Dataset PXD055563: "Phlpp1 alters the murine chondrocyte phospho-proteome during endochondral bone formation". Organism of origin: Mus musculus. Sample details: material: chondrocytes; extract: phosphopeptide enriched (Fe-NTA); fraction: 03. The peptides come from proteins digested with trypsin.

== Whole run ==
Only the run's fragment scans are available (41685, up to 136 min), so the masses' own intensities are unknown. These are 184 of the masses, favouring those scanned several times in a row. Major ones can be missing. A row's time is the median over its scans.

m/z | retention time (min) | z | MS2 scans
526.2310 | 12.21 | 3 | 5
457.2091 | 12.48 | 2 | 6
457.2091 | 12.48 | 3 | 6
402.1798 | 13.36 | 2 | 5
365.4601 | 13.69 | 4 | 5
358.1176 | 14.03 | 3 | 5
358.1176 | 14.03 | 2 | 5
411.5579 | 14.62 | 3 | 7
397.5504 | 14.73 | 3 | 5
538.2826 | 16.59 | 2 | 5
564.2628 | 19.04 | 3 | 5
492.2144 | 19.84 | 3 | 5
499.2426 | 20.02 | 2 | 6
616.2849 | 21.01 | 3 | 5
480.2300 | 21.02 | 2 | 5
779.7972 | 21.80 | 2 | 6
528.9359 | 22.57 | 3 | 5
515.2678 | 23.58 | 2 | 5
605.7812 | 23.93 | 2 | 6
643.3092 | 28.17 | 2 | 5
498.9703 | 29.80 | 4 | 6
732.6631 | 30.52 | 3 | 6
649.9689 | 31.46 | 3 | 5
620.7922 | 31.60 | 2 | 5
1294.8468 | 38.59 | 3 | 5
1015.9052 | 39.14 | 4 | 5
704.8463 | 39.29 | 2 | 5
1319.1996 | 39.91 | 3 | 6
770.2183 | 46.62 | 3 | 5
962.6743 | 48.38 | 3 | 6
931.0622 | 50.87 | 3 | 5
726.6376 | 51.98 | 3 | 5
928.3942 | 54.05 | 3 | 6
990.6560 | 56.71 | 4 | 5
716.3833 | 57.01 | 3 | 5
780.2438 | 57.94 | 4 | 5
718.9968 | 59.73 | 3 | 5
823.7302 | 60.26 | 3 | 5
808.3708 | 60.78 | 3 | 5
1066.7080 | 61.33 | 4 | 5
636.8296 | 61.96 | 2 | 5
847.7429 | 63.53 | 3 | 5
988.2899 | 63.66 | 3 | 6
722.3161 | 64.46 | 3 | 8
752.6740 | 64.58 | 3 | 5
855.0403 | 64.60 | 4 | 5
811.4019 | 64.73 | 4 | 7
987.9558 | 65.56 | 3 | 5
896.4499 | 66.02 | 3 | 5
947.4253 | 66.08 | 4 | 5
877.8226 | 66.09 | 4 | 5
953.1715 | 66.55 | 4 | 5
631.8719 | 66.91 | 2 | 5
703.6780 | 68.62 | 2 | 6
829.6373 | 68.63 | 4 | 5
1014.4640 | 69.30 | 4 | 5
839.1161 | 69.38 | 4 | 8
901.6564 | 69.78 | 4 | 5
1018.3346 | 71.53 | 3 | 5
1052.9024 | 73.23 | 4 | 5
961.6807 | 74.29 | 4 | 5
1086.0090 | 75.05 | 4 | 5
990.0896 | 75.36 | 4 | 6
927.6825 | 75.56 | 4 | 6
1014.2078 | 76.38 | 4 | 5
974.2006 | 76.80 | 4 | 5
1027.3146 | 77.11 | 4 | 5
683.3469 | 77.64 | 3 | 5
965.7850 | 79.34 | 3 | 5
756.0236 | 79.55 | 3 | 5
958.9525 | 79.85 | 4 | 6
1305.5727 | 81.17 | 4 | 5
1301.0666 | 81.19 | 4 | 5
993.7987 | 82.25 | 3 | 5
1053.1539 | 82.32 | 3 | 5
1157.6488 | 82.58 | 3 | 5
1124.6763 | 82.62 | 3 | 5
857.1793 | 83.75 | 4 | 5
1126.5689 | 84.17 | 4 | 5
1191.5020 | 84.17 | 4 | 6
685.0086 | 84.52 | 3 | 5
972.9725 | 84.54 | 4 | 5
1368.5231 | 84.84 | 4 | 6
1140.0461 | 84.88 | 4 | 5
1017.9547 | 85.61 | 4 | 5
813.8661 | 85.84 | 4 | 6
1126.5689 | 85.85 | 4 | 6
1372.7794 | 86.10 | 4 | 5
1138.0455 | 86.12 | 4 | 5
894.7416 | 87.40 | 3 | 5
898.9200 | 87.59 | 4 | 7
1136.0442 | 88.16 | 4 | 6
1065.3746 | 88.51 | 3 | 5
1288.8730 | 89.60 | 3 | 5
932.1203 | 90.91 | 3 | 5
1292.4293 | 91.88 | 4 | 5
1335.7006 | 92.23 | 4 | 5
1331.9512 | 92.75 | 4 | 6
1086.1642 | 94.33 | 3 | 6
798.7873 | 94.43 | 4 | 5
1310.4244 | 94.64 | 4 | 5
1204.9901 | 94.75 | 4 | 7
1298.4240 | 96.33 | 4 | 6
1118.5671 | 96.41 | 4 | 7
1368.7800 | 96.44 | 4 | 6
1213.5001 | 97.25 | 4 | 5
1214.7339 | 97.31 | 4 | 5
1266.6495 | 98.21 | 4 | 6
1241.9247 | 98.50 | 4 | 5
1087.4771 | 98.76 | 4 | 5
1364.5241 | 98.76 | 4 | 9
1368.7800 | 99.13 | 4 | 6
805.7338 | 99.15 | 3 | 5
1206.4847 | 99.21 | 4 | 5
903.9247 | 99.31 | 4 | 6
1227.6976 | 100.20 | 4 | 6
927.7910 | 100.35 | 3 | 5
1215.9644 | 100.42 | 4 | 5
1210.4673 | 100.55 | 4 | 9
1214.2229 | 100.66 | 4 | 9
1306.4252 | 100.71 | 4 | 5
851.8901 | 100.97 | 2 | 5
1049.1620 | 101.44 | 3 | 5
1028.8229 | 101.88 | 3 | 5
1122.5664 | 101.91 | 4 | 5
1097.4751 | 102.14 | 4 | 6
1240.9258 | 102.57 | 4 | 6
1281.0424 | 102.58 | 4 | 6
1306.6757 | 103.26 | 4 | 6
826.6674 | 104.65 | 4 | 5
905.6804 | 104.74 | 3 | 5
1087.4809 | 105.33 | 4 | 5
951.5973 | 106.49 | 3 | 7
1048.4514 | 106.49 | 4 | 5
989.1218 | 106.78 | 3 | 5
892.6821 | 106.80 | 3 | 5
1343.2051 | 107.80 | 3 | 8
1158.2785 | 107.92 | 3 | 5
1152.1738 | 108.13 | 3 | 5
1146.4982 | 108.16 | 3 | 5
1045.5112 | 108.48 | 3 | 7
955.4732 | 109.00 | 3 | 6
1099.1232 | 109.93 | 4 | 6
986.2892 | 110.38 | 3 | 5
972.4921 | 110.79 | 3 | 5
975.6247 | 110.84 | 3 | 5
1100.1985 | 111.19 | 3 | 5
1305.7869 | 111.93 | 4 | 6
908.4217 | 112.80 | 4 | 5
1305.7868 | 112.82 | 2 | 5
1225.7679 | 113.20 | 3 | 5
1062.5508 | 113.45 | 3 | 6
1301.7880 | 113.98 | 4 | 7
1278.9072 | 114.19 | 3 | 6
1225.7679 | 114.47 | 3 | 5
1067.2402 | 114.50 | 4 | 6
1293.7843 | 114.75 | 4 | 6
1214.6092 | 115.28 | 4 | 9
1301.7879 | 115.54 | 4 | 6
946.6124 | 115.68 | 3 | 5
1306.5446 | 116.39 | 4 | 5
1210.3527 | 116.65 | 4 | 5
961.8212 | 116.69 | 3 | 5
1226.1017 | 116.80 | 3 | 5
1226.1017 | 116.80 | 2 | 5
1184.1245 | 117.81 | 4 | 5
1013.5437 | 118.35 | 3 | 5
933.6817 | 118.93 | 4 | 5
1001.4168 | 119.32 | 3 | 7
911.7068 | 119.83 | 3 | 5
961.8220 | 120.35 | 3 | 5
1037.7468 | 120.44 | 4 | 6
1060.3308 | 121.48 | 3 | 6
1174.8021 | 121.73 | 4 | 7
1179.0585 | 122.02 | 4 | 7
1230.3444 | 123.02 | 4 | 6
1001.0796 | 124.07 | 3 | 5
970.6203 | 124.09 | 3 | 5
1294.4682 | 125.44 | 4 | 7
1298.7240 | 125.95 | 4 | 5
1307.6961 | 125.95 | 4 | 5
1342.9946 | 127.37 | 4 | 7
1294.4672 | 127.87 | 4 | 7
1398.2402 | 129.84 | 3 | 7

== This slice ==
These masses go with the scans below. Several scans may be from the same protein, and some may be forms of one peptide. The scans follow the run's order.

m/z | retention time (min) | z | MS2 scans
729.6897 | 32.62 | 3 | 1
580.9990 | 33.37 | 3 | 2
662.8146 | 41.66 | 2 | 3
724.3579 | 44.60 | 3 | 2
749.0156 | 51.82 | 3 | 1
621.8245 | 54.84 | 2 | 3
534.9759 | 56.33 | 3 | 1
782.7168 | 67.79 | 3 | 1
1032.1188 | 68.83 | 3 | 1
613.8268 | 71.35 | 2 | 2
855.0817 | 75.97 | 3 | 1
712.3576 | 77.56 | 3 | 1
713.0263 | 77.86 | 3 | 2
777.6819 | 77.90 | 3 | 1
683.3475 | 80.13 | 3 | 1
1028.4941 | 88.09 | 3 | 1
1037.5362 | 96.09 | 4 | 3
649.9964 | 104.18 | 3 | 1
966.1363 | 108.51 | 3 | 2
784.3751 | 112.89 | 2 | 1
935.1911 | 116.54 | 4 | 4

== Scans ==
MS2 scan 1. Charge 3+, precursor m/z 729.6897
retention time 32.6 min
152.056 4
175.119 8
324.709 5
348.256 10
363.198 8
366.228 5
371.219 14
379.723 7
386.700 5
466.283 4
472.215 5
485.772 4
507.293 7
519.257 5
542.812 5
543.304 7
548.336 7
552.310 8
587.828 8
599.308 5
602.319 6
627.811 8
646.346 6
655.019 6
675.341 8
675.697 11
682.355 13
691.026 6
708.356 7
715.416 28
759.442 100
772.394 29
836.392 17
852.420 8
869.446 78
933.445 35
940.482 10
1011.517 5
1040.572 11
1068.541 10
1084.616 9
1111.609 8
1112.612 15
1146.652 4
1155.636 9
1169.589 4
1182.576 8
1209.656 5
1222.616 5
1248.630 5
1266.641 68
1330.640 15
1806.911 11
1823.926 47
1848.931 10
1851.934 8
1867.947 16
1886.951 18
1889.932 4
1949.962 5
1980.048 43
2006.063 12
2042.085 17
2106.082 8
Likeliest peptide: (+304.21)-RNTT(+79.97)PTGAAPPAGM(+15.99)TSTR, probability 80% or (+304.21)-RNT(+79.97)TPTGAAPPAGM(+15.99)TSTR, probability 5%
Annotated peaks, assuming the first: 175.119 = y1, 363.198 = y3, 836.392 = y8, 933.445 = y9, 1330.640 = y14, 627.811 = b9++, 675.341 = y7-CH4SO, 772.394 = y8-CH4SO, 869.446 = y9-CH4SO, 940.482 = y10-CH4SO, 1011.517 = y11-CH4SO, 1068.541 = y12-CH4SO, 1169.589 = y13-CH4SO, 1266.641 = y14-CH4SO, 759.442 = b4-H3PO4, 519.257 = b6-H2O++, 543.304 = b8-H3PO4++, 708.356 = precursor-CH4SO+++

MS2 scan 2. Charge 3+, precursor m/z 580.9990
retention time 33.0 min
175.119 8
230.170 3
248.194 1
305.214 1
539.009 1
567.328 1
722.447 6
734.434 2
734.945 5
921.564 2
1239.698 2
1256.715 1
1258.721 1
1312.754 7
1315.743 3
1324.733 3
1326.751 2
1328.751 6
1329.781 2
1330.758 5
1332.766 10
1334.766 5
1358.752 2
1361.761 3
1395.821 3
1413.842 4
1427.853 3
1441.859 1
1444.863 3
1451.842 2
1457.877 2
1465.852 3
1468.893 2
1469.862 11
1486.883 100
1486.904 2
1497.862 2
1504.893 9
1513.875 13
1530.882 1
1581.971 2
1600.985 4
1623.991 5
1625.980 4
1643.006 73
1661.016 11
Likeliest peptide: no confident match

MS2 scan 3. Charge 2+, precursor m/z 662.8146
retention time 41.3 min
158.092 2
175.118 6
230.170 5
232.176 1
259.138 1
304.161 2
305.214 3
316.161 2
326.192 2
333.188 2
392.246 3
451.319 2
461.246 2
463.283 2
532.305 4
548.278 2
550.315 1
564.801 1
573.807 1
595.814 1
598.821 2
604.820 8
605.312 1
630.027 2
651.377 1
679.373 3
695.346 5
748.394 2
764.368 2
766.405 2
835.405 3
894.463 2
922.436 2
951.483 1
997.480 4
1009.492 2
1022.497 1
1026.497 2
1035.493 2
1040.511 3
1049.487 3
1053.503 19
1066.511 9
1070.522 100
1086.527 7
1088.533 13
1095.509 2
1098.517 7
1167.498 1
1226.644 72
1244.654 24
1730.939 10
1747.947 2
Likeliest peptide: (+304.21)-SAS(+79.97)FSQGTR, probability 90%
Annotated peaks: 175.118 = y1, 333.188 = y3, 461.246 = y4, 548.278 = y5, 695.346 = y6, 392.246 = b1, 463.283 = b2, 158.092 = y1-NH3, 259.138 = y2-NH3, 316.161 = y3-NH3, 764.368 = y7-H3PO4, 835.405 = y8-H3PO4, 532.305 = b3-H3PO4, 679.373 = b4-H3PO4, 766.405 = b5-H3PO4, 894.463 = b6-H3PO4, 951.483 = b7-H3PO4, 305.214 = whole tag

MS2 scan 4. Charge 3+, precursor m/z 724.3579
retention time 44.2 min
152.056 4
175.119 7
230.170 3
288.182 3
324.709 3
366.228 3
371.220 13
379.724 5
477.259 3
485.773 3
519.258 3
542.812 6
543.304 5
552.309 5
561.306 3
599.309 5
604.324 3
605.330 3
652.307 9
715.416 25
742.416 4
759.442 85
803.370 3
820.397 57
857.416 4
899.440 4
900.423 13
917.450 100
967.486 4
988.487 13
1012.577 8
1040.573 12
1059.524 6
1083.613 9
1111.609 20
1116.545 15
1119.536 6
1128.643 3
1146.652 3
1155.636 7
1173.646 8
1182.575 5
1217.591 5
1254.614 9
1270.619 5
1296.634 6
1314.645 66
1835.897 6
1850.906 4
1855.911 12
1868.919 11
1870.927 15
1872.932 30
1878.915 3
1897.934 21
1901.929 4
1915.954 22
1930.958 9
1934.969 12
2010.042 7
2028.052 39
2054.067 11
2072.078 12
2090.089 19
Likeliest peptide: (+304.21)-RNTT(+79.97)PTGAAPPAGMTSTR, probability 95% or (+304.21)-RNT(+79.97)TPTGAAPPAGMTSTR, probability 5%
Annotated peaks, assuming the first: 175.119 = y1, 652.307 = y6, 820.397 = y8, 917.450 = y9, 988.487 = y10, 1059.524 = y11, 1116.545 = y12, 1217.591 = y13, 1314.645 = y14, 288.182 = b2++, 857.416 = b4, 1254.614 = b9, 803.370 = y8-NH3, 899.440 = y9-H2O, 900.423 = y9-NH3, 1296.634 = y14-H2O, 759.442 = b4-H3PO4, 519.258 = b6-H2O++, 543.304 = b8-H3PO4++

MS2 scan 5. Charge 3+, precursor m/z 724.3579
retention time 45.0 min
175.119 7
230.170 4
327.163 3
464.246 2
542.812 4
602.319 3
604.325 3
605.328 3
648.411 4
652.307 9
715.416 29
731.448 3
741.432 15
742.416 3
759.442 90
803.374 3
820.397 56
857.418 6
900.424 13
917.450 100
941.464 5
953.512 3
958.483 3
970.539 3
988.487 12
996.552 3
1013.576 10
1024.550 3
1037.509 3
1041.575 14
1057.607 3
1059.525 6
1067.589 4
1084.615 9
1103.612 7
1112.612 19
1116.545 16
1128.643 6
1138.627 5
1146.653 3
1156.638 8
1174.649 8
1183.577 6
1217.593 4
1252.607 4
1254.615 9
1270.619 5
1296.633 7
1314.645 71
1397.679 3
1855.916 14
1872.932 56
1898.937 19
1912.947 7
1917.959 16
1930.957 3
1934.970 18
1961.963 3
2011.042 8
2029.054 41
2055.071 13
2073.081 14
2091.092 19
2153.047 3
Same precursor as scan 4. The peaks in common include that scan's y6, y8, y9, y10, y11, y12, y13 and y14.
Likeliest peptide: (+304.21)-RNTT(+79.97)PTGAAPPAGMTSTR, probability 95%
Annotated peaks: 175.119 = y1, 464.246 = y4, 652.307 = y6, 820.397 = y8, 917.450 = y9, 988.487 = y10, 1059.525 = y11, 1116.545 = y12, 1217.593 = y13, 1314.645 = y14, 857.418 = b4, 1183.577 = b8, 1254.615 = b9, 803.374 = y8-NH3, 900.424 = y9-NH3, 1296.633 = y14-H2O, 1397.679 = y15-H3PO4, 759.442 = b4-H3PO4, 1037.509 = b6-H2O, 1156.638 = b9-H3PO4, 648.411 = a3, 327.163 = internal PTGA

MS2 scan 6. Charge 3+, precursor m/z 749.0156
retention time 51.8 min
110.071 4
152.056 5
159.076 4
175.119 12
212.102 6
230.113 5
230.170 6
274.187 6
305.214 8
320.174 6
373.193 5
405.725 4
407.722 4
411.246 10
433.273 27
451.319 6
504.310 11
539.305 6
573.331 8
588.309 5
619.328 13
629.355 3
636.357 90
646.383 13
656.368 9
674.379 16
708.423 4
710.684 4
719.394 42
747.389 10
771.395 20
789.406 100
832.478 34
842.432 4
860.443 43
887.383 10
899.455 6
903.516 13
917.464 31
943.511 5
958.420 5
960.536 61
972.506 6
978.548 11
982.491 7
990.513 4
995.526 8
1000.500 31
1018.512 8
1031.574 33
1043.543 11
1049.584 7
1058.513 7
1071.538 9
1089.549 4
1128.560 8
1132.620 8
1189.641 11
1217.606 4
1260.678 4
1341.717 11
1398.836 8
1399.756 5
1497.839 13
Likeliest peptide: (+304.21)-QAS(+79.97)TDAGTAGALT(+79.97)PQHVR, probability 80% or (+304.21)-QAST(+79.97)DAGTAGALT(+79.97)PQHVR, probability 15%
Annotated peaks, assuming the first: 175.119 = y1, 274.187 = y2, 411.246 = y3, 539.305 = y4, 636.357 = y5, 1058.513 = y9, 433.273 = b1, 504.310 = b2, 887.383 = b5, 958.420 = b6, 619.328 = y5-NH3, 719.394 = y6-H3PO4, 832.478 = y7-H3PO4, 903.516 = y8-H3PO4, 960.536 = y9-H3PO4, 1031.574 = y10-H3PO4, 1132.620 = y11-H3PO4, 1189.641 = y12-H3PO4, 1260.678 = y13-H3PO4, 573.331 = b3-H3PO4, 674.379 = b4-H3PO4, 789.406 = b5-H3PO4, 860.443 = b6-H3PO4, 917.464 = b7-H3PO4, 1018.512 = b8-H3PO4, 1089.549 = b9-H3PO4, 1217.606 = b11-H3PO4, 159.076 = internal GT, 212.102 = internal AGT-H2O, 230.113 = internal AGT, 110.071 = immonium H, 305.214 = whole tag

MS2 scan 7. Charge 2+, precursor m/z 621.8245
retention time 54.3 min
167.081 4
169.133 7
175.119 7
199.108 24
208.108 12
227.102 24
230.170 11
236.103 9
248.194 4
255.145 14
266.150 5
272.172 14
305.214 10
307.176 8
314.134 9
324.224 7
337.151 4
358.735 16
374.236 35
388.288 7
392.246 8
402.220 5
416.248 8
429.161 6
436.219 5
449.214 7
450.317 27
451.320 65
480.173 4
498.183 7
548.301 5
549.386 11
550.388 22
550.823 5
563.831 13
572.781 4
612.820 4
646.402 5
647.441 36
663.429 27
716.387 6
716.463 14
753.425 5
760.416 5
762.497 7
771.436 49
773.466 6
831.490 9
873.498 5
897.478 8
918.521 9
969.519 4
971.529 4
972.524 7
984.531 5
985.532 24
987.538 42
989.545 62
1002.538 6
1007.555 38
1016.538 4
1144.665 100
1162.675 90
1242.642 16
Likeliest peptide: (+304.21)-S(+79.97)PTSTLPR, probability 90%
Annotated peaks: 175.119 = y1, 272.172 = y2, 771.436 = y7, 255.145 = y2-NH3, 753.425 = y7-H2O, 760.416 = b5-H3PO4, 873.498 = b6-H3PO4, 612.820 = precursor-H2O++, 1242.642 = precursor, 305.214 = whole tag

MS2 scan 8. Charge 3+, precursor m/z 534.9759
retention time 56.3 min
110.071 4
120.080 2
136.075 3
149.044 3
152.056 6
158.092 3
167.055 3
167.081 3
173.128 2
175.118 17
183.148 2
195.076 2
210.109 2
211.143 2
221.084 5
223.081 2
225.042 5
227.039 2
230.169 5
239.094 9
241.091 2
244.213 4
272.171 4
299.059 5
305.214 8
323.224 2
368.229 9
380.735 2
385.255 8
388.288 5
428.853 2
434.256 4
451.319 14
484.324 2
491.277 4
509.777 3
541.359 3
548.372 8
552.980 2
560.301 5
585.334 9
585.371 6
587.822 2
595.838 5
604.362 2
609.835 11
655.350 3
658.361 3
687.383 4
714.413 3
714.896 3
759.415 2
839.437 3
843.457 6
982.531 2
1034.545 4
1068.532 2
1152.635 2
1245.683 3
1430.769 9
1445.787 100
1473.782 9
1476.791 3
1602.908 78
Likeliest peptide: (+304.21)-EGIREETVPLR, probability 99%
Annotated peaks: 175.118 = y1, 385.255 = y3, 484.324 = y4, 585.371 = y5, 714.413 = y6, 843.457 = y7, 585.334 = y10++, 434.256 = b1, 491.277 = b2, 604.362 = b3, 380.735 = b4++, 509.777 = b6++, 560.301 = b7++, 609.835 = b8++, 658.361 = b9++, 158.092 = y1-NH3, 368.229 = y3-NH3, 982.531 = y8-NH3, 1152.635 = y10-NH3, 1602.908 = precursor, 305.214 = whole tag

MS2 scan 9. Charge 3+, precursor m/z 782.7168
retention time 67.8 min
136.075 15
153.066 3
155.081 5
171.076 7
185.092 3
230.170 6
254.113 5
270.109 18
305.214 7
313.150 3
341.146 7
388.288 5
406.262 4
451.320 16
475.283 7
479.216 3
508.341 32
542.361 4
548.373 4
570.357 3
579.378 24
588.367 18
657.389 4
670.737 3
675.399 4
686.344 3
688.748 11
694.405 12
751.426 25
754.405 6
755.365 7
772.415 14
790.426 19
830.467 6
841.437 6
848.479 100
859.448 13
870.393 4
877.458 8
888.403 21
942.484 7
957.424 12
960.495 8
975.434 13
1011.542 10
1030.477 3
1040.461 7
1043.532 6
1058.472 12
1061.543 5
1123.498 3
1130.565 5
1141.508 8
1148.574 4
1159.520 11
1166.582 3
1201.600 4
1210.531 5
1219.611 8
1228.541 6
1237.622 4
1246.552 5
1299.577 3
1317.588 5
Likeliest peptide: (+304.21)-TS(+79.97)LSDSTTSAYPGDAGK(+304.21), probability 98%
Annotated peaks: 451.320 = y1, 508.341 = y2, 579.378 = y3, 694.405 = y4, 751.426 = y5, 848.479 = y6, 1011.542 = y7, 406.262 = b1, 686.344 = b3, 888.403 = b5, 975.434 = b6, 830.467 = y6-H2O, 475.283 = b2-H3PO4, 588.367 = b3-H3PO4, 675.399 = b4-H3PO4, 755.365 = b4-H2O, 790.426 = b5-H3PO4, 870.393 = b5-H2O, 877.458 = b6-H3PO4, 957.424 = b6-H2O, 1058.472 = b7-H2O, 1159.520 = b8-H2O, 1166.582 = b9-H3PO4, 1246.552 = b9-H2O, 1237.622 = b10-H3PO4, 1317.588 = b10-H2O, 155.081 = internal PG, 270.109 = internal PGD, 341.146 = internal PGDA, 136.075 = immonium Y, 305.214 = whole tag

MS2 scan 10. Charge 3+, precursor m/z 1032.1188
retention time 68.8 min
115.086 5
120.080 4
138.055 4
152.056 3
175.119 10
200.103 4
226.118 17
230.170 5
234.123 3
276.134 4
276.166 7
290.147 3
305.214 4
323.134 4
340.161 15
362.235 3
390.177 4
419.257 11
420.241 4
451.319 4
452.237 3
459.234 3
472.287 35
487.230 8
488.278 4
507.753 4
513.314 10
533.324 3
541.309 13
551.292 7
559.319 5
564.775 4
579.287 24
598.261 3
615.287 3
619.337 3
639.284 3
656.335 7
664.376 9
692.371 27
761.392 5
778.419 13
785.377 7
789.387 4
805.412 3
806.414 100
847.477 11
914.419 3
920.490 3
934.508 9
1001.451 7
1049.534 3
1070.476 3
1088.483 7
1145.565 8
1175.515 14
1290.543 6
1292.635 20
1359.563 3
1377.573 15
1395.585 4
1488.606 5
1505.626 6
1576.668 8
Likeliest peptide: (+304.21)-NC(+57.02)LNPQNFQAQSDSSSEEDS(+79.97)PVTR, probability 99%
Annotated peaks: 175.119 = y1, 276.166 = y2, 472.287 = y4, 639.284 = y5, 419.257 = b1, 579.287 = b2, 692.371 = b3, 806.414 = b4, 1145.565 = b7, 1292.635 = b8, 541.309 = y5-H3PO4, 656.335 = y6-H3PO4, 785.377 = y7-H3PO4, 914.419 = y8-H3PO4, 1001.451 = y9-H3PO4, 1088.483 = y10-H3PO4, 1175.515 = y11-H3PO4, 1290.543 = y12-H3PO4, 1377.573 = y13-H3PO4, 1505.626 = y14-H3PO4, 1576.668 = y15-H3PO4, 789.387 = b4-NH3, 551.292 = a2, 664.376 = a3, 778.419 = a4, 200.103 = internal QA, 226.118 = internal PQ, 276.134 = internal FQ, 340.161 = internal NPQ, 390.177 = internal QNF, 487.230 = internal PQNF, 615.287 = internal PQNFQ, 120.080 = immonium F, 305.214 = whole tag

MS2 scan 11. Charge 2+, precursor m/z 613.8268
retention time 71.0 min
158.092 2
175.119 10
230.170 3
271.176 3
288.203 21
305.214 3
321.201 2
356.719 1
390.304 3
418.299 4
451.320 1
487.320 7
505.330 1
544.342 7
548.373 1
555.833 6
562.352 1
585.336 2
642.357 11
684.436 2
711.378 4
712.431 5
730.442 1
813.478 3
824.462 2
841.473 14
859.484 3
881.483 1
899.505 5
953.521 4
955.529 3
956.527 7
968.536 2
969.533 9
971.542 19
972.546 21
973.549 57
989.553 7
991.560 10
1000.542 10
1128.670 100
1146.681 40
Likeliest peptide: (+304.21)-LS(+79.97)GPAELR, probability 99%
Annotated peaks: 175.119 = y1, 288.203 = y2, 585.336 = y5, 642.357 = y6, 418.299 = b1, 158.092 = y1-NH3, 271.176 = y2-NH3, 711.378 = y7-H3PO4, 487.320 = b2-H3PO4, 544.342 = b3-H3PO4, 712.431 = b5-H3PO4, 841.473 = b6-H3PO4, 390.304 = a1, 305.214 = whole tag

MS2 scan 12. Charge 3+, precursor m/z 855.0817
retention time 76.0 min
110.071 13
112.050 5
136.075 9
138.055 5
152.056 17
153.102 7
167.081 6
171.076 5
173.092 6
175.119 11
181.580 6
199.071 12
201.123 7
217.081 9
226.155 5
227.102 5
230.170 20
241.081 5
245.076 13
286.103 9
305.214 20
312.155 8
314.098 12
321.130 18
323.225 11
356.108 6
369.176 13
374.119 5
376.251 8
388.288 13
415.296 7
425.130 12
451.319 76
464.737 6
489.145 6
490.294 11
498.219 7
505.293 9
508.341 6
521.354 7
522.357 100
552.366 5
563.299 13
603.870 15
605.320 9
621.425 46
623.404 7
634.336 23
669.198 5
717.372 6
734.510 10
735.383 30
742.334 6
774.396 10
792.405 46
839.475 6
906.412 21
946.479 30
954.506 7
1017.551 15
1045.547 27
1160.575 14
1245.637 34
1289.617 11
Likeliest peptide: (+304.21)-AEETGPGVDEEDS(+79.97)ELVAK(+304.21), probability 99%
Annotated peaks: 451.319 = y1, 522.357 = y2, 621.425 = y3, 734.510 = y4, 376.251 = b1, 505.293 = b2, 634.336 = b3, 735.383 = b4, 792.405 = b5, 946.479 = b7, 1045.547 = b8, 1160.575 = b9, 1289.617 = b10, 906.412 = y14-NH3++, 717.372 = b4-H2O, 774.396 = b5-H2O, 1017.551 = a8, 217.081 = internal DE-CO, 245.076 = internal DE, 356.108 = internal DEE-H2O, 369.176 = internal PGVD, 374.119 = internal DEE, 489.145 = internal DEED, 498.219 = internal PGVDE, 305.214 = whole tag

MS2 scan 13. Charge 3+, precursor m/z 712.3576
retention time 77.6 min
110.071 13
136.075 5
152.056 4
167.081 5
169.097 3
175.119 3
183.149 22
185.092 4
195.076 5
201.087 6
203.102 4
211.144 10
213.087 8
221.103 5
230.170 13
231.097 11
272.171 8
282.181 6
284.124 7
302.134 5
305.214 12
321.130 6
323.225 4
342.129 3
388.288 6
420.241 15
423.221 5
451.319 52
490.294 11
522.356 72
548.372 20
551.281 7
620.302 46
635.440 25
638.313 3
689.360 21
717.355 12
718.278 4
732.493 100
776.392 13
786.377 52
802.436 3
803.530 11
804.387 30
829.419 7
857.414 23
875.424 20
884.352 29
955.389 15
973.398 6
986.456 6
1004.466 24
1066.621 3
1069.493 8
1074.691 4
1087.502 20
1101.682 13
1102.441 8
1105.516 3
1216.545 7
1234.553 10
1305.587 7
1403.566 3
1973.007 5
Likeliest peptide: (+304.21)-DMS(+79.97)PSAETEAPLAK(+304.21), probability 99%
Annotated peaks: 451.319 = y1, 522.356 = y2, 635.440 = y3, 732.493 = y4, 803.530 = y5, 420.241 = b1, 551.281 = b2, 718.278 = b3, 973.398 = b6, 1102.441 = b7, 1403.566 = b10, 620.302 = b3-H3PO4, 717.355 = b4-H3PO4, 804.387 = b5-H3PO4, 884.352 = b5-H2O, 875.424 = b6-H3PO4, 955.389 = b6-H2O, 1004.466 = b7-H3PO4, 1105.516 = b8-H3PO4, 1234.553 = b9-H3PO4, 1305.587 = b10-H3PO4, 167.081 = internal PS-H2O, 169.097 = internal AP, 183.149 = internal PL-CO, 185.092 = internal PS, 201.087 = internal AE, 203.102 = internal ET-CO, 211.144 = internal PL, 213.087 = internal ET-H2O, 231.097 = internal ET, 282.181 = internal APL, 284.124 = internal AET-H2O, 302.134 = internal AET, 305.214 = whole tag

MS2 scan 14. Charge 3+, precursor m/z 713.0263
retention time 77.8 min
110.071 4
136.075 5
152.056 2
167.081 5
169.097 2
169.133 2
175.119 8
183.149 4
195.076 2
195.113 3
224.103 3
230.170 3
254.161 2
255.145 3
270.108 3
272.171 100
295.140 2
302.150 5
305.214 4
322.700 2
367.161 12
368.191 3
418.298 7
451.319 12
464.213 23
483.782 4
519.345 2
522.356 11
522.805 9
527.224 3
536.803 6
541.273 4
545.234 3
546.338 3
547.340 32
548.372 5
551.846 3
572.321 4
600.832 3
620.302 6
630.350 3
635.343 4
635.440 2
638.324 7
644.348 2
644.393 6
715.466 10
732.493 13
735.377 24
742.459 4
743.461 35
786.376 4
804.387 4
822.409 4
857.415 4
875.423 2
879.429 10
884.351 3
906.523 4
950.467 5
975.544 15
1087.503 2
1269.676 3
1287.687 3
Likeliest peptide: (+304.21)-DMSPSAET(+79.97)EAPLAK(+304.21) isolated at M+2, probability 45% or (+304.21)-DMSPS(+79.97)AETEAPLAK(+304.21) isolated at M+2, probability 30% or (+304.21)-DMS(+79.97)PSAETEAPLAK(+304.21) isolated at M+2, probability 20%
Annotated peaks, assuming the first: 451.319 = y1, 522.356 = y2, 635.440 = y3, 732.493 = y4, 715.466 = y4-NH3, 620.302 = b3-H2O, 804.387 = b5-H2O, 875.423 = b6-H2O, 305.214 = whole tag

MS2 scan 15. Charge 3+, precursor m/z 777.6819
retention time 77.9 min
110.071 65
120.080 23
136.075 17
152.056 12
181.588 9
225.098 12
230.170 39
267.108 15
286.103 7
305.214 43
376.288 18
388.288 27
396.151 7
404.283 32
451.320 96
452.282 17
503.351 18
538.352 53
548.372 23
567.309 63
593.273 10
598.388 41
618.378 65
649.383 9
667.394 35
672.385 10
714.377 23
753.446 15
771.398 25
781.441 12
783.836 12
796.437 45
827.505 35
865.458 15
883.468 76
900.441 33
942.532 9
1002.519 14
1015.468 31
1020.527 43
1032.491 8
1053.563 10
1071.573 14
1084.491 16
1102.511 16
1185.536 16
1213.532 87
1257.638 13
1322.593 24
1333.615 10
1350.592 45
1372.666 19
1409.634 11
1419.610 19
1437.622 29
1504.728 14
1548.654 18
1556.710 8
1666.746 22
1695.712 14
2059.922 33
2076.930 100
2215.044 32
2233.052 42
Likeliest peptide: (+304.21)-FDFGEDS(+79.97)EHSEESK(+304.21), probability 99%
Annotated peaks: 451.320 = y1, 538.352 = y2, 667.394 = y3, 796.437 = y4, 883.468 = y5, 1020.527 = y6, 452.282 = b1, 567.309 = b2, 714.377 = b3, 771.398 = b4, 900.441 = b5, 1015.468 = b6, 649.383 = y3-H2O, 865.458 = y5-H2O, 1002.519 = y6-H2O, 1333.615 = y9-H3PO4, 1666.746 = y12-H3PO4, 1084.491 = b7-H3PO4, 1213.532 = b8-H3PO4, 1350.592 = b9-H3PO4, 1437.622 = b10-H3PO4, 783.836 = b11-H3PO4++, 1695.712 = b12-H3PO4, 225.098 = internal HS, 267.108 = internal EH, 110.071 = immonium H, 120.080 = immonium F, 305.214 = whole tag

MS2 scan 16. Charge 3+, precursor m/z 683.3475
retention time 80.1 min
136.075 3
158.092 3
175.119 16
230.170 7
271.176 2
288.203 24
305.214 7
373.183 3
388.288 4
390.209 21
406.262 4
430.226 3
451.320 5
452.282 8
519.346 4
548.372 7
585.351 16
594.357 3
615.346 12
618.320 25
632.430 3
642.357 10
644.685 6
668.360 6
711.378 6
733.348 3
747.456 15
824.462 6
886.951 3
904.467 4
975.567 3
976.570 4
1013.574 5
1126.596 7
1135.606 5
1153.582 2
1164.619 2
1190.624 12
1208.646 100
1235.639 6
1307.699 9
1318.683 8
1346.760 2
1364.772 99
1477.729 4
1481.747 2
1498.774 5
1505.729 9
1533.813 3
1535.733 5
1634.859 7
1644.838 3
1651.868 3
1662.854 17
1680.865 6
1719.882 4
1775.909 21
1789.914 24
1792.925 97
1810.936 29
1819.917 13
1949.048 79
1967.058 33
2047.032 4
Relative to scan 11, the neutral mass is about 821.38 Da heavier. Shared peaks include scan 11's y1, y2 and y6.
Likeliest peptide: (+304.21)-FYPNSGRLS(+79.97)GPAELR, probability 99%
Annotated peaks: 175.119 = y1, 288.203 = y2, 642.357 = y6, 452.282 = b1, 615.346 = b2, 1126.596 = b7, 158.092 = y1-NH3, 271.176 = y2-NH3, 711.378 = y7-H3PO4, 824.462 = y8-H3PO4, 668.360 = y13-H3PO4++, 1498.774 = y14-H3PO4, 1533.813 = b12-H3PO4, 1662.854 = b13-H3PO4, 136.075 = immonium Y, 305.214 = whole tag
Likely also present: (+304.21)-TLLDIDNTR, 2+, precursor 682.89. Ions: 390.209 = y3, 519.346 = b2, 618.320 = y5, 632.430 = b3, 733.348 = y6, 747.456 = b4, 975.567 = b6

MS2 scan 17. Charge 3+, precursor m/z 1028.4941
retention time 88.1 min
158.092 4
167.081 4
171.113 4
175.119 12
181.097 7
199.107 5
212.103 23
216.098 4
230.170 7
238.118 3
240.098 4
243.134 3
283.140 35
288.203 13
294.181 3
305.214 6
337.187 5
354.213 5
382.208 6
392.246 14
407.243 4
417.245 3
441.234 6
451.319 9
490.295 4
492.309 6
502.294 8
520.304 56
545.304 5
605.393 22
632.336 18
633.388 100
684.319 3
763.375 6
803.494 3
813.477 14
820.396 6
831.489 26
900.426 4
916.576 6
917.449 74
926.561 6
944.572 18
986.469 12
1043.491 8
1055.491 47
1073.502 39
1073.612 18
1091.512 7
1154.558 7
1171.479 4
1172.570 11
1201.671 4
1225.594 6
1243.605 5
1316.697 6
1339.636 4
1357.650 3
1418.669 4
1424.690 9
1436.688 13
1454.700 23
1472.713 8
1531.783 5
Likeliest peptide: (+304.21)-SQLPTLEQDGGTPNAVSS(+79.97)PGMSQELR, probability 98%
Annotated peaks: 175.119 = y1, 288.203 = y2, 417.245 = y3, 545.304 = y4, 632.336 = y5, 763.375 = y6, 820.396 = y7, 917.449 = y8, 1171.479 = y10, 392.246 = b1, 520.304 = b2, 633.388 = b3, 831.489 = b5, 944.572 = b6, 1073.612 = b7, 1201.671 = b8, 1316.697 = b9, 1531.783 = b12, 158.092 = y1-NH3, 900.426 = y8-NH3, 986.469 = y9-H3PO4, 1073.502 = y10-H3PO4, 1172.570 = y11-H3PO4, 1243.605 = y12-H3PO4, 1357.650 = y13-H3PO4, 1454.700 = y14-H3PO4, 502.294 = b2-H2O, 813.477 = b5-H2O, 926.561 = b6-H2O, 492.309 = a2, 605.393 = a3, 803.494 = a5, 916.576 = a6, 171.113 = internal AV, 181.097 = internal PT-H2O, 199.107 = internal PT, 212.103 = internal PN, 216.098 = internal SQ, 243.134 = internal LE, 283.140 = internal PNA, 382.208 = internal PNAV, 441.234 = internal PTLE, 684.319 = internal PTLEQD, 305.214 = whole tag

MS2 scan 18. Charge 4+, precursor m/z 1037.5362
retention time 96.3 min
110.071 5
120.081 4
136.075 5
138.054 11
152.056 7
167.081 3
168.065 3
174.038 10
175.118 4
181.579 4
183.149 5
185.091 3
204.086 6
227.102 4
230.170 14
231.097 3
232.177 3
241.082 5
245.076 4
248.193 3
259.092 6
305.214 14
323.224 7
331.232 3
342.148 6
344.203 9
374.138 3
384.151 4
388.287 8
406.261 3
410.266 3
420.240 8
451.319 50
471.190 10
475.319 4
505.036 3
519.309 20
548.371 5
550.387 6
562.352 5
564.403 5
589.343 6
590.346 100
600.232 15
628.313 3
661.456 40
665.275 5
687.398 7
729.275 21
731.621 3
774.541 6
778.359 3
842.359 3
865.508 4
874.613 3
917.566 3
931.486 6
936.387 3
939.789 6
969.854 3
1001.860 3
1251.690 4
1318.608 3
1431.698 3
Likeliest peptide: (+304.21)-DVAPPM(+15.99)EEEIVPGNDTTS(+79.97)PK(+304.21)ETETTLPIK(+304.21), probability 45% or (+304.21)-DVAPPM(+15.99)EEEIVPGNDTTSPK(+304.21)ET(+79.97)ETTLPIK(+304.21), probability 10% or (+304.21)-DVAPPM(+15.99)EEEIVPGNDTTSPK(+304.21)ETET(+79.97)TLPIK(+304.21), probability 10% or (+304.21)-DVAPPM(+15.99)EEEIVPGNDT(+79.97)TSPK(+304.21)ETETTLPIK(+304.21), probability 5%
Annotated peaks, assuming the first: 451.319 = y1, 564.403 = y2, 661.456 = y3, 331.232 = y3++, 774.541 = y4, 420.240 = b1, 519.309 = b2, 590.346 = b3, 687.398 = b4, 931.486 = b6, 1318.608 = b9, 1431.698 = b10, 562.352 = a3, 231.097 = internal ET, 241.082 = internal EE-H2O, 259.092 = internal EE, 342.148 = internal PPM(+15.99), 374.138 = internal PM(+15.99)E, 384.151 = internal PGND, 471.190 = internal PPM(+15.99)E, 600.232 = internal PPM(+15.99)EE, 729.275 = internal PPM(+15.99)EEE, 305.214 = whole tag

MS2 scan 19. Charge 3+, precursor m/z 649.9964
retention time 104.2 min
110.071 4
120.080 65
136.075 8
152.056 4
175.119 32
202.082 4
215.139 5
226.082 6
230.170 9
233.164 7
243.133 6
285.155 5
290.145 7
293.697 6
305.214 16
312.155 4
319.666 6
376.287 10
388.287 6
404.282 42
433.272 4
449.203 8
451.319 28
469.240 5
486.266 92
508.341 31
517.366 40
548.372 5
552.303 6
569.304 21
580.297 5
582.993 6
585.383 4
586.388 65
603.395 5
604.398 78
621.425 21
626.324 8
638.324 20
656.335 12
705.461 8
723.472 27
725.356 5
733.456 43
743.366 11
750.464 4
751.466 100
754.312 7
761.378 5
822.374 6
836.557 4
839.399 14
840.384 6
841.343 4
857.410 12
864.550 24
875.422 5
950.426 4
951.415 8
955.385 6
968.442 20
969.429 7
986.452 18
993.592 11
Likeliest peptide: (+304.21)-VISFIENSST(+79.97)PVDR, probability 98%
Annotated peaks: 175.119 = y1, 290.145 = y2, 486.266 = y4, 754.312 = y6, 841.343 = y7, 955.385 = y8, 404.282 = b1, 517.366 = b2, 604.398 = b3, 751.466 = b4, 864.550 = b5, 993.592 = b6, 469.240 = y4-NH3, 569.304 = y5-H3PO4, 285.155 = y5-H3PO4++, 656.335 = y6-H3PO4, 743.366 = y7-H3PO4, 857.410 = y8-H3PO4, 986.452 = y9-H3PO4, 586.388 = b3-H2O, 733.456 = b4-H2O, 376.287 = a1, 723.472 = a4, 836.557 = a5, 202.082 = internal NS, 215.139 = internal IE-CO, 243.133 = internal IE, 312.155 = internal PVD, 120.080 = immonium F, 305.214 = whole tag

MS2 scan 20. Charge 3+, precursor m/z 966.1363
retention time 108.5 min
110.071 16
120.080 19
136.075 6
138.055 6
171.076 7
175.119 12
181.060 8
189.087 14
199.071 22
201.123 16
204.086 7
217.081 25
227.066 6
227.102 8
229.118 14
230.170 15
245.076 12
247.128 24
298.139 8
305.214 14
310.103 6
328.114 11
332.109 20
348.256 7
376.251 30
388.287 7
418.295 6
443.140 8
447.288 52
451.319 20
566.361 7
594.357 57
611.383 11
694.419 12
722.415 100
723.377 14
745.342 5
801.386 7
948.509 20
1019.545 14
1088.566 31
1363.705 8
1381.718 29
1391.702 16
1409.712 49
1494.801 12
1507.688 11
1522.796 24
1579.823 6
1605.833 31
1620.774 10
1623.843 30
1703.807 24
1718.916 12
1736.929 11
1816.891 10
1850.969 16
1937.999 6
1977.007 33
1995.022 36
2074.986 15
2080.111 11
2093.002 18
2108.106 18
Likeliest peptide: (+304.21)-AAFQPEAS(+79.97)PSHLTLNSGLVESEDL, probability 90% or (+304.21)-AAFQPEASPS(+79.97)HLTLNSGLVESEDL, probability 5%
Annotated peaks, assuming the first: 247.128 = y2, 376.251 = b1, 447.288 = b2, 594.357 = b3, 722.415 = b4, 948.509 = b6, 1019.545 = b7, 1507.688 = b11, 1620.774 = b12, 2093.002 = b17, 229.118 = y2-H2O, 1088.566 = b8-H3PO4, 1409.712 = b11-H3PO4, 745.342 = b11-H2O++, 1522.796 = b12-H3PO4, 1623.843 = b13-H3PO4, 1703.807 = b13-H2O, 1736.929 = b14-H3PO4, 1816.891 = b14-H2O, 1850.969 = b15-H3PO4, 1937.999 = b16-H3PO4, 1995.022 = b17-H3PO4, 2074.986 = b17-H2O, 2108.106 = b18-H3PO4, 348.256 = a1, 566.361 = a3, 694.419 = a4, 189.087 = internal ES-CO, 199.071 = internal ES-H2O, 217.081 = internal ES, 227.066 = internal ED-H2O, 227.102 = internal PE, 245.076 = internal ED, 298.139 = internal PEA, 332.109 = internal SED, 110.071 = immonium H, 120.080 = immonium F, 305.214 = whole tag

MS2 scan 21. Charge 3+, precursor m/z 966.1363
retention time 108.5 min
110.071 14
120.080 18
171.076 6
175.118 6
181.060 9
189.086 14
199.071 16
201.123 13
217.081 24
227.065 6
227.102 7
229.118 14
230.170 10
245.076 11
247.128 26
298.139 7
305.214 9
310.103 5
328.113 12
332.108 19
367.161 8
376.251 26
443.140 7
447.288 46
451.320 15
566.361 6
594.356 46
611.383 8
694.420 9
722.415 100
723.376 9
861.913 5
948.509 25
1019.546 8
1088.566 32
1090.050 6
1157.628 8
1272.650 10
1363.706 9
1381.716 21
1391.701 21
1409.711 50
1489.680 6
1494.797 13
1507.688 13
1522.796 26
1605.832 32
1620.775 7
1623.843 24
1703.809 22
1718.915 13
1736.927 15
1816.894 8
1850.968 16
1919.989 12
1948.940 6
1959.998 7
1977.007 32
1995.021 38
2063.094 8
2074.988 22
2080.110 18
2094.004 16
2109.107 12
Same precursor as scan 20 and at about the same time. Shared peaks include that scan's b2, b3, b4, b6, b7, b11, b12 and y2.
Likeliest peptide: (+304.21)-AAFQPEAS(+79.97)PSHLTLNSGLVESEDL, probability 95%
Annotated peaks: 247.128 = y2, 376.251 = b1, 447.288 = b2, 594.356 = b3, 722.415 = b4, 948.509 = b6, 1019.546 = b7, 1507.688 = b11, 1620.775 = b12, 1948.940 = b15, 229.118 = y2-H2O, 1088.566 = b8-H3PO4, 1272.650 = b10-H3PO4, 1409.711 = b11-H3PO4, 1489.680 = b11-H2O, 1522.796 = b12-H3PO4, 1623.843 = b13-H3PO4, 1703.809 = b13-H2O, 1736.927 = b14-H3PO4, 1816.894 = b14-H2O, 1850.968 = b15-H3PO4, 1995.021 = b17-H3PO4, 2074.988 = b17-H2O, 566.361 = a3, 694.420 = a4, 189.086 = internal ES-CO, 199.071 = internal ES-H2O, 217.081 = internal ES, 227.065 = internal ED-H2O, 227.102 = internal PE, 245.076 = internal ED, 298.139 = internal PEA, 332.108 = internal SED, 110.071 = immonium H, 120.080 = immonium F, 305.214 = whole tag

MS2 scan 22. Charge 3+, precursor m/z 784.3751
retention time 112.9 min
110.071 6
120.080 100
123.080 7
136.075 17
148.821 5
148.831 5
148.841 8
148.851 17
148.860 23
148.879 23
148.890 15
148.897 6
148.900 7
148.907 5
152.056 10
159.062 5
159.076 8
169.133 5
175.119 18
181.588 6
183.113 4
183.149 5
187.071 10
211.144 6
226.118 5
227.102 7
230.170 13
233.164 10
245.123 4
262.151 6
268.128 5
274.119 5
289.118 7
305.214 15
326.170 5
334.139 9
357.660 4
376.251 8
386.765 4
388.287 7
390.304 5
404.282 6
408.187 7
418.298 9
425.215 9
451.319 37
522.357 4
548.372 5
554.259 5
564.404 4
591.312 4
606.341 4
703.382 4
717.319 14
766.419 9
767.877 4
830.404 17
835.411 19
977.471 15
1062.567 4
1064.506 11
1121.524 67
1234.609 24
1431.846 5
Likeliest peptide: no reliable match

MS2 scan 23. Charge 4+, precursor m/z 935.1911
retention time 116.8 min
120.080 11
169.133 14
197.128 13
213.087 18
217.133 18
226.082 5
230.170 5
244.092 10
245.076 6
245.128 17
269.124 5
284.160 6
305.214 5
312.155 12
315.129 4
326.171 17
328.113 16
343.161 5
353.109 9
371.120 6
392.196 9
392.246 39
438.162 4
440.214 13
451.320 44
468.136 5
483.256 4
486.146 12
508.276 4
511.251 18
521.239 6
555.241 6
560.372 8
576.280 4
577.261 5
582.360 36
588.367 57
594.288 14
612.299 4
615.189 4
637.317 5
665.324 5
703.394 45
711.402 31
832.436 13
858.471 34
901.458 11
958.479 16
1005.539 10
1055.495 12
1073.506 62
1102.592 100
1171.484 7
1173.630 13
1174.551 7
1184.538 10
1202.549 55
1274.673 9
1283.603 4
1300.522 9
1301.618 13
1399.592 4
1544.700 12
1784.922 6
Likeliest peptide: (+304.21)-SPVDES(+79.97)GDEVQDPDVPVENATAPFFEMK(+304.21), probability 99%
Annotated peaks: 451.320 = y1, 582.360 = y2, 711.402 = y3, 858.471 = y4, 1005.539 = y5, 1102.592 = y6, 1173.630 = y7, 1274.673 = y8, 1784.922 = y13, 392.246 = b1, 588.367 = b3, 703.394 = b4, 832.436 = b5, 1171.484 = b8, 1300.522 = b9, 1399.592 = b10, 901.458 = b6-H3PO4, 958.479 = b7-H3PO4, 1073.506 = b8-H3PO4, 1202.549 = b9-H3PO4, 1301.618 = b10-H3PO4, 1544.700 = b12-H3PO4, 560.372 = a3, 169.133 = internal PV-CO, 197.128 = internal PV, 213.087 = internal DP, 217.133 = internal PF-CO, 244.092 = internal QD, 245.076 = internal DE, 245.128 = internal PF, 312.155 = internal PVD, 315.129 = internal ENA, 326.171 = internal PVE, 328.113 = internal DPD, 343.161 = internal VQD, 392.196 = internal PFF, 440.214 = internal VQDP, 508.276 = internal PDVPV, 511.251 = internal PVENA, 521.239 = internal PFFE, 612.299 = internal PVENAT, 637.317 = internal PDVPVE, 120.080 = immonium F, 305.214 = whole tag

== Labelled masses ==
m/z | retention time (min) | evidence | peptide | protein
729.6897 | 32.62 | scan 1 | (+304.21)-RNTT(+79.97)PTGAAPPAGM(+15.99)TSTR (site uncertain) | Map4
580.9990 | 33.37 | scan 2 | unknown | -
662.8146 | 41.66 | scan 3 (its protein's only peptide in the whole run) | (+304.21)-SAS(+79.97)FSQGTR | Gab2 (rests on one peptide)
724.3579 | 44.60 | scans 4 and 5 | (+304.21)-RNTT(+79.97)PTGAAPPAGMTSTR | Map4
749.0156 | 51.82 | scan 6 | (+304.21)-QAS(+79.97)TDAGTAGALT(+79.97)PQHVR (site uncertain) | Yap1
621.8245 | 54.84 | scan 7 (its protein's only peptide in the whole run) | (+304.21)-S(+79.97)PTSTLPR | Ssh1 (rests on one peptide)
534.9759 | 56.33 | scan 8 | (+304.21)-EGIREETVPLR | Psmb1
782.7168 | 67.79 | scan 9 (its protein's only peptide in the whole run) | (+304.21)-TS(+79.97)LSDSTTSAYPGDAGK(+304.21) | Rab3gap1 (rests on one peptide)
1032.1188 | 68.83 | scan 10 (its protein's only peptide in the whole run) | (+304.21)-NC(+57.02)LNPQNFQAQSDSSSEEDS(+79.97)PVTR | Nrk (rests on one peptide)
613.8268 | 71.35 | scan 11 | (+304.21)-LS(+79.97)GPAELR | Mia2
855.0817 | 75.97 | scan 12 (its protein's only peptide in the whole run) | (+304.21)-AEETGPGVDEEDS(+79.97)ELVAK(+304.21) | Mdn1 (rests on one peptide)
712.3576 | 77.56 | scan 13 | (+304.21)-DMS(+79.97)PSAETEAPLAK(+304.21) | Map4
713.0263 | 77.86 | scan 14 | (+304.21)-DMSPSAET(+79.97)EAPLAK(+304.21) isolated at M+2 (site uncertain) | Map4
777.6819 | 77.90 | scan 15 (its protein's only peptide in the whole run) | (+304.21)-FDFGEDS(+79.97)EHSEESK(+304.21) | Scaf8 (rests on one peptide)
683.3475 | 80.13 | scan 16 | (+304.21)-FYPNSGRLS(+79.97)GPAELR | Mia2
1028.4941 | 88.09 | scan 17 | (+304.21)-SQLPTLEQDGGTPNAVSS(+79.97)PGMSQELR | Yap1
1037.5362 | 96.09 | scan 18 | (+304.21)-DVAPPM(+15.99)EEEIVPGNDTTS(+79.97)PK(+304.21)ETETTLPIK(+304.21) (only a guess) | Map4, if the peptide is right
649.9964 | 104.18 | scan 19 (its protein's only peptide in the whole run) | (+304.21)-VISFIENSST(+79.97)PVDR | Tbc1d23 (rests on one peptide)
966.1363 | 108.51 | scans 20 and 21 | (+304.21)-AAFQPEAS(+79.97)PSHLTLNSGLVESEDL | Palld
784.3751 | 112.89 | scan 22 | unknown | -
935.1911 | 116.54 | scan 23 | (+304.21)-SPVDES(+79.97)GDEVQDPDVPVENATAPFFEMK(+304.21) | Palld

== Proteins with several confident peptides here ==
- Scans 1, 4, 5, 13 and 14: 2 peptides of Microtubule-associated protein 4 (Map4, P27546). These scans cover residues 515-528 and 844-861 of its 1125 residues. Scan 18 may belong here too.
- Scans 6 and 17: 2 peptides of Transcriptional coactivator YAP1 (Yap1, P46938). These scans cover residues 92-109 and 335-360 of its 488 residues.
- Scans 11 and 16: 2 peptides of Melanoma inhibitory activity protein 2 (Mia2, Q91ZV0). These scans cover residues 1220-1234 of its 1396 residues.
- Scans 20, 21 and 23: 2 peptides of Palladin (Palld, Q9ET54). These scans cover residues 1004-1031 and 1385-1408 of its 1408 residues.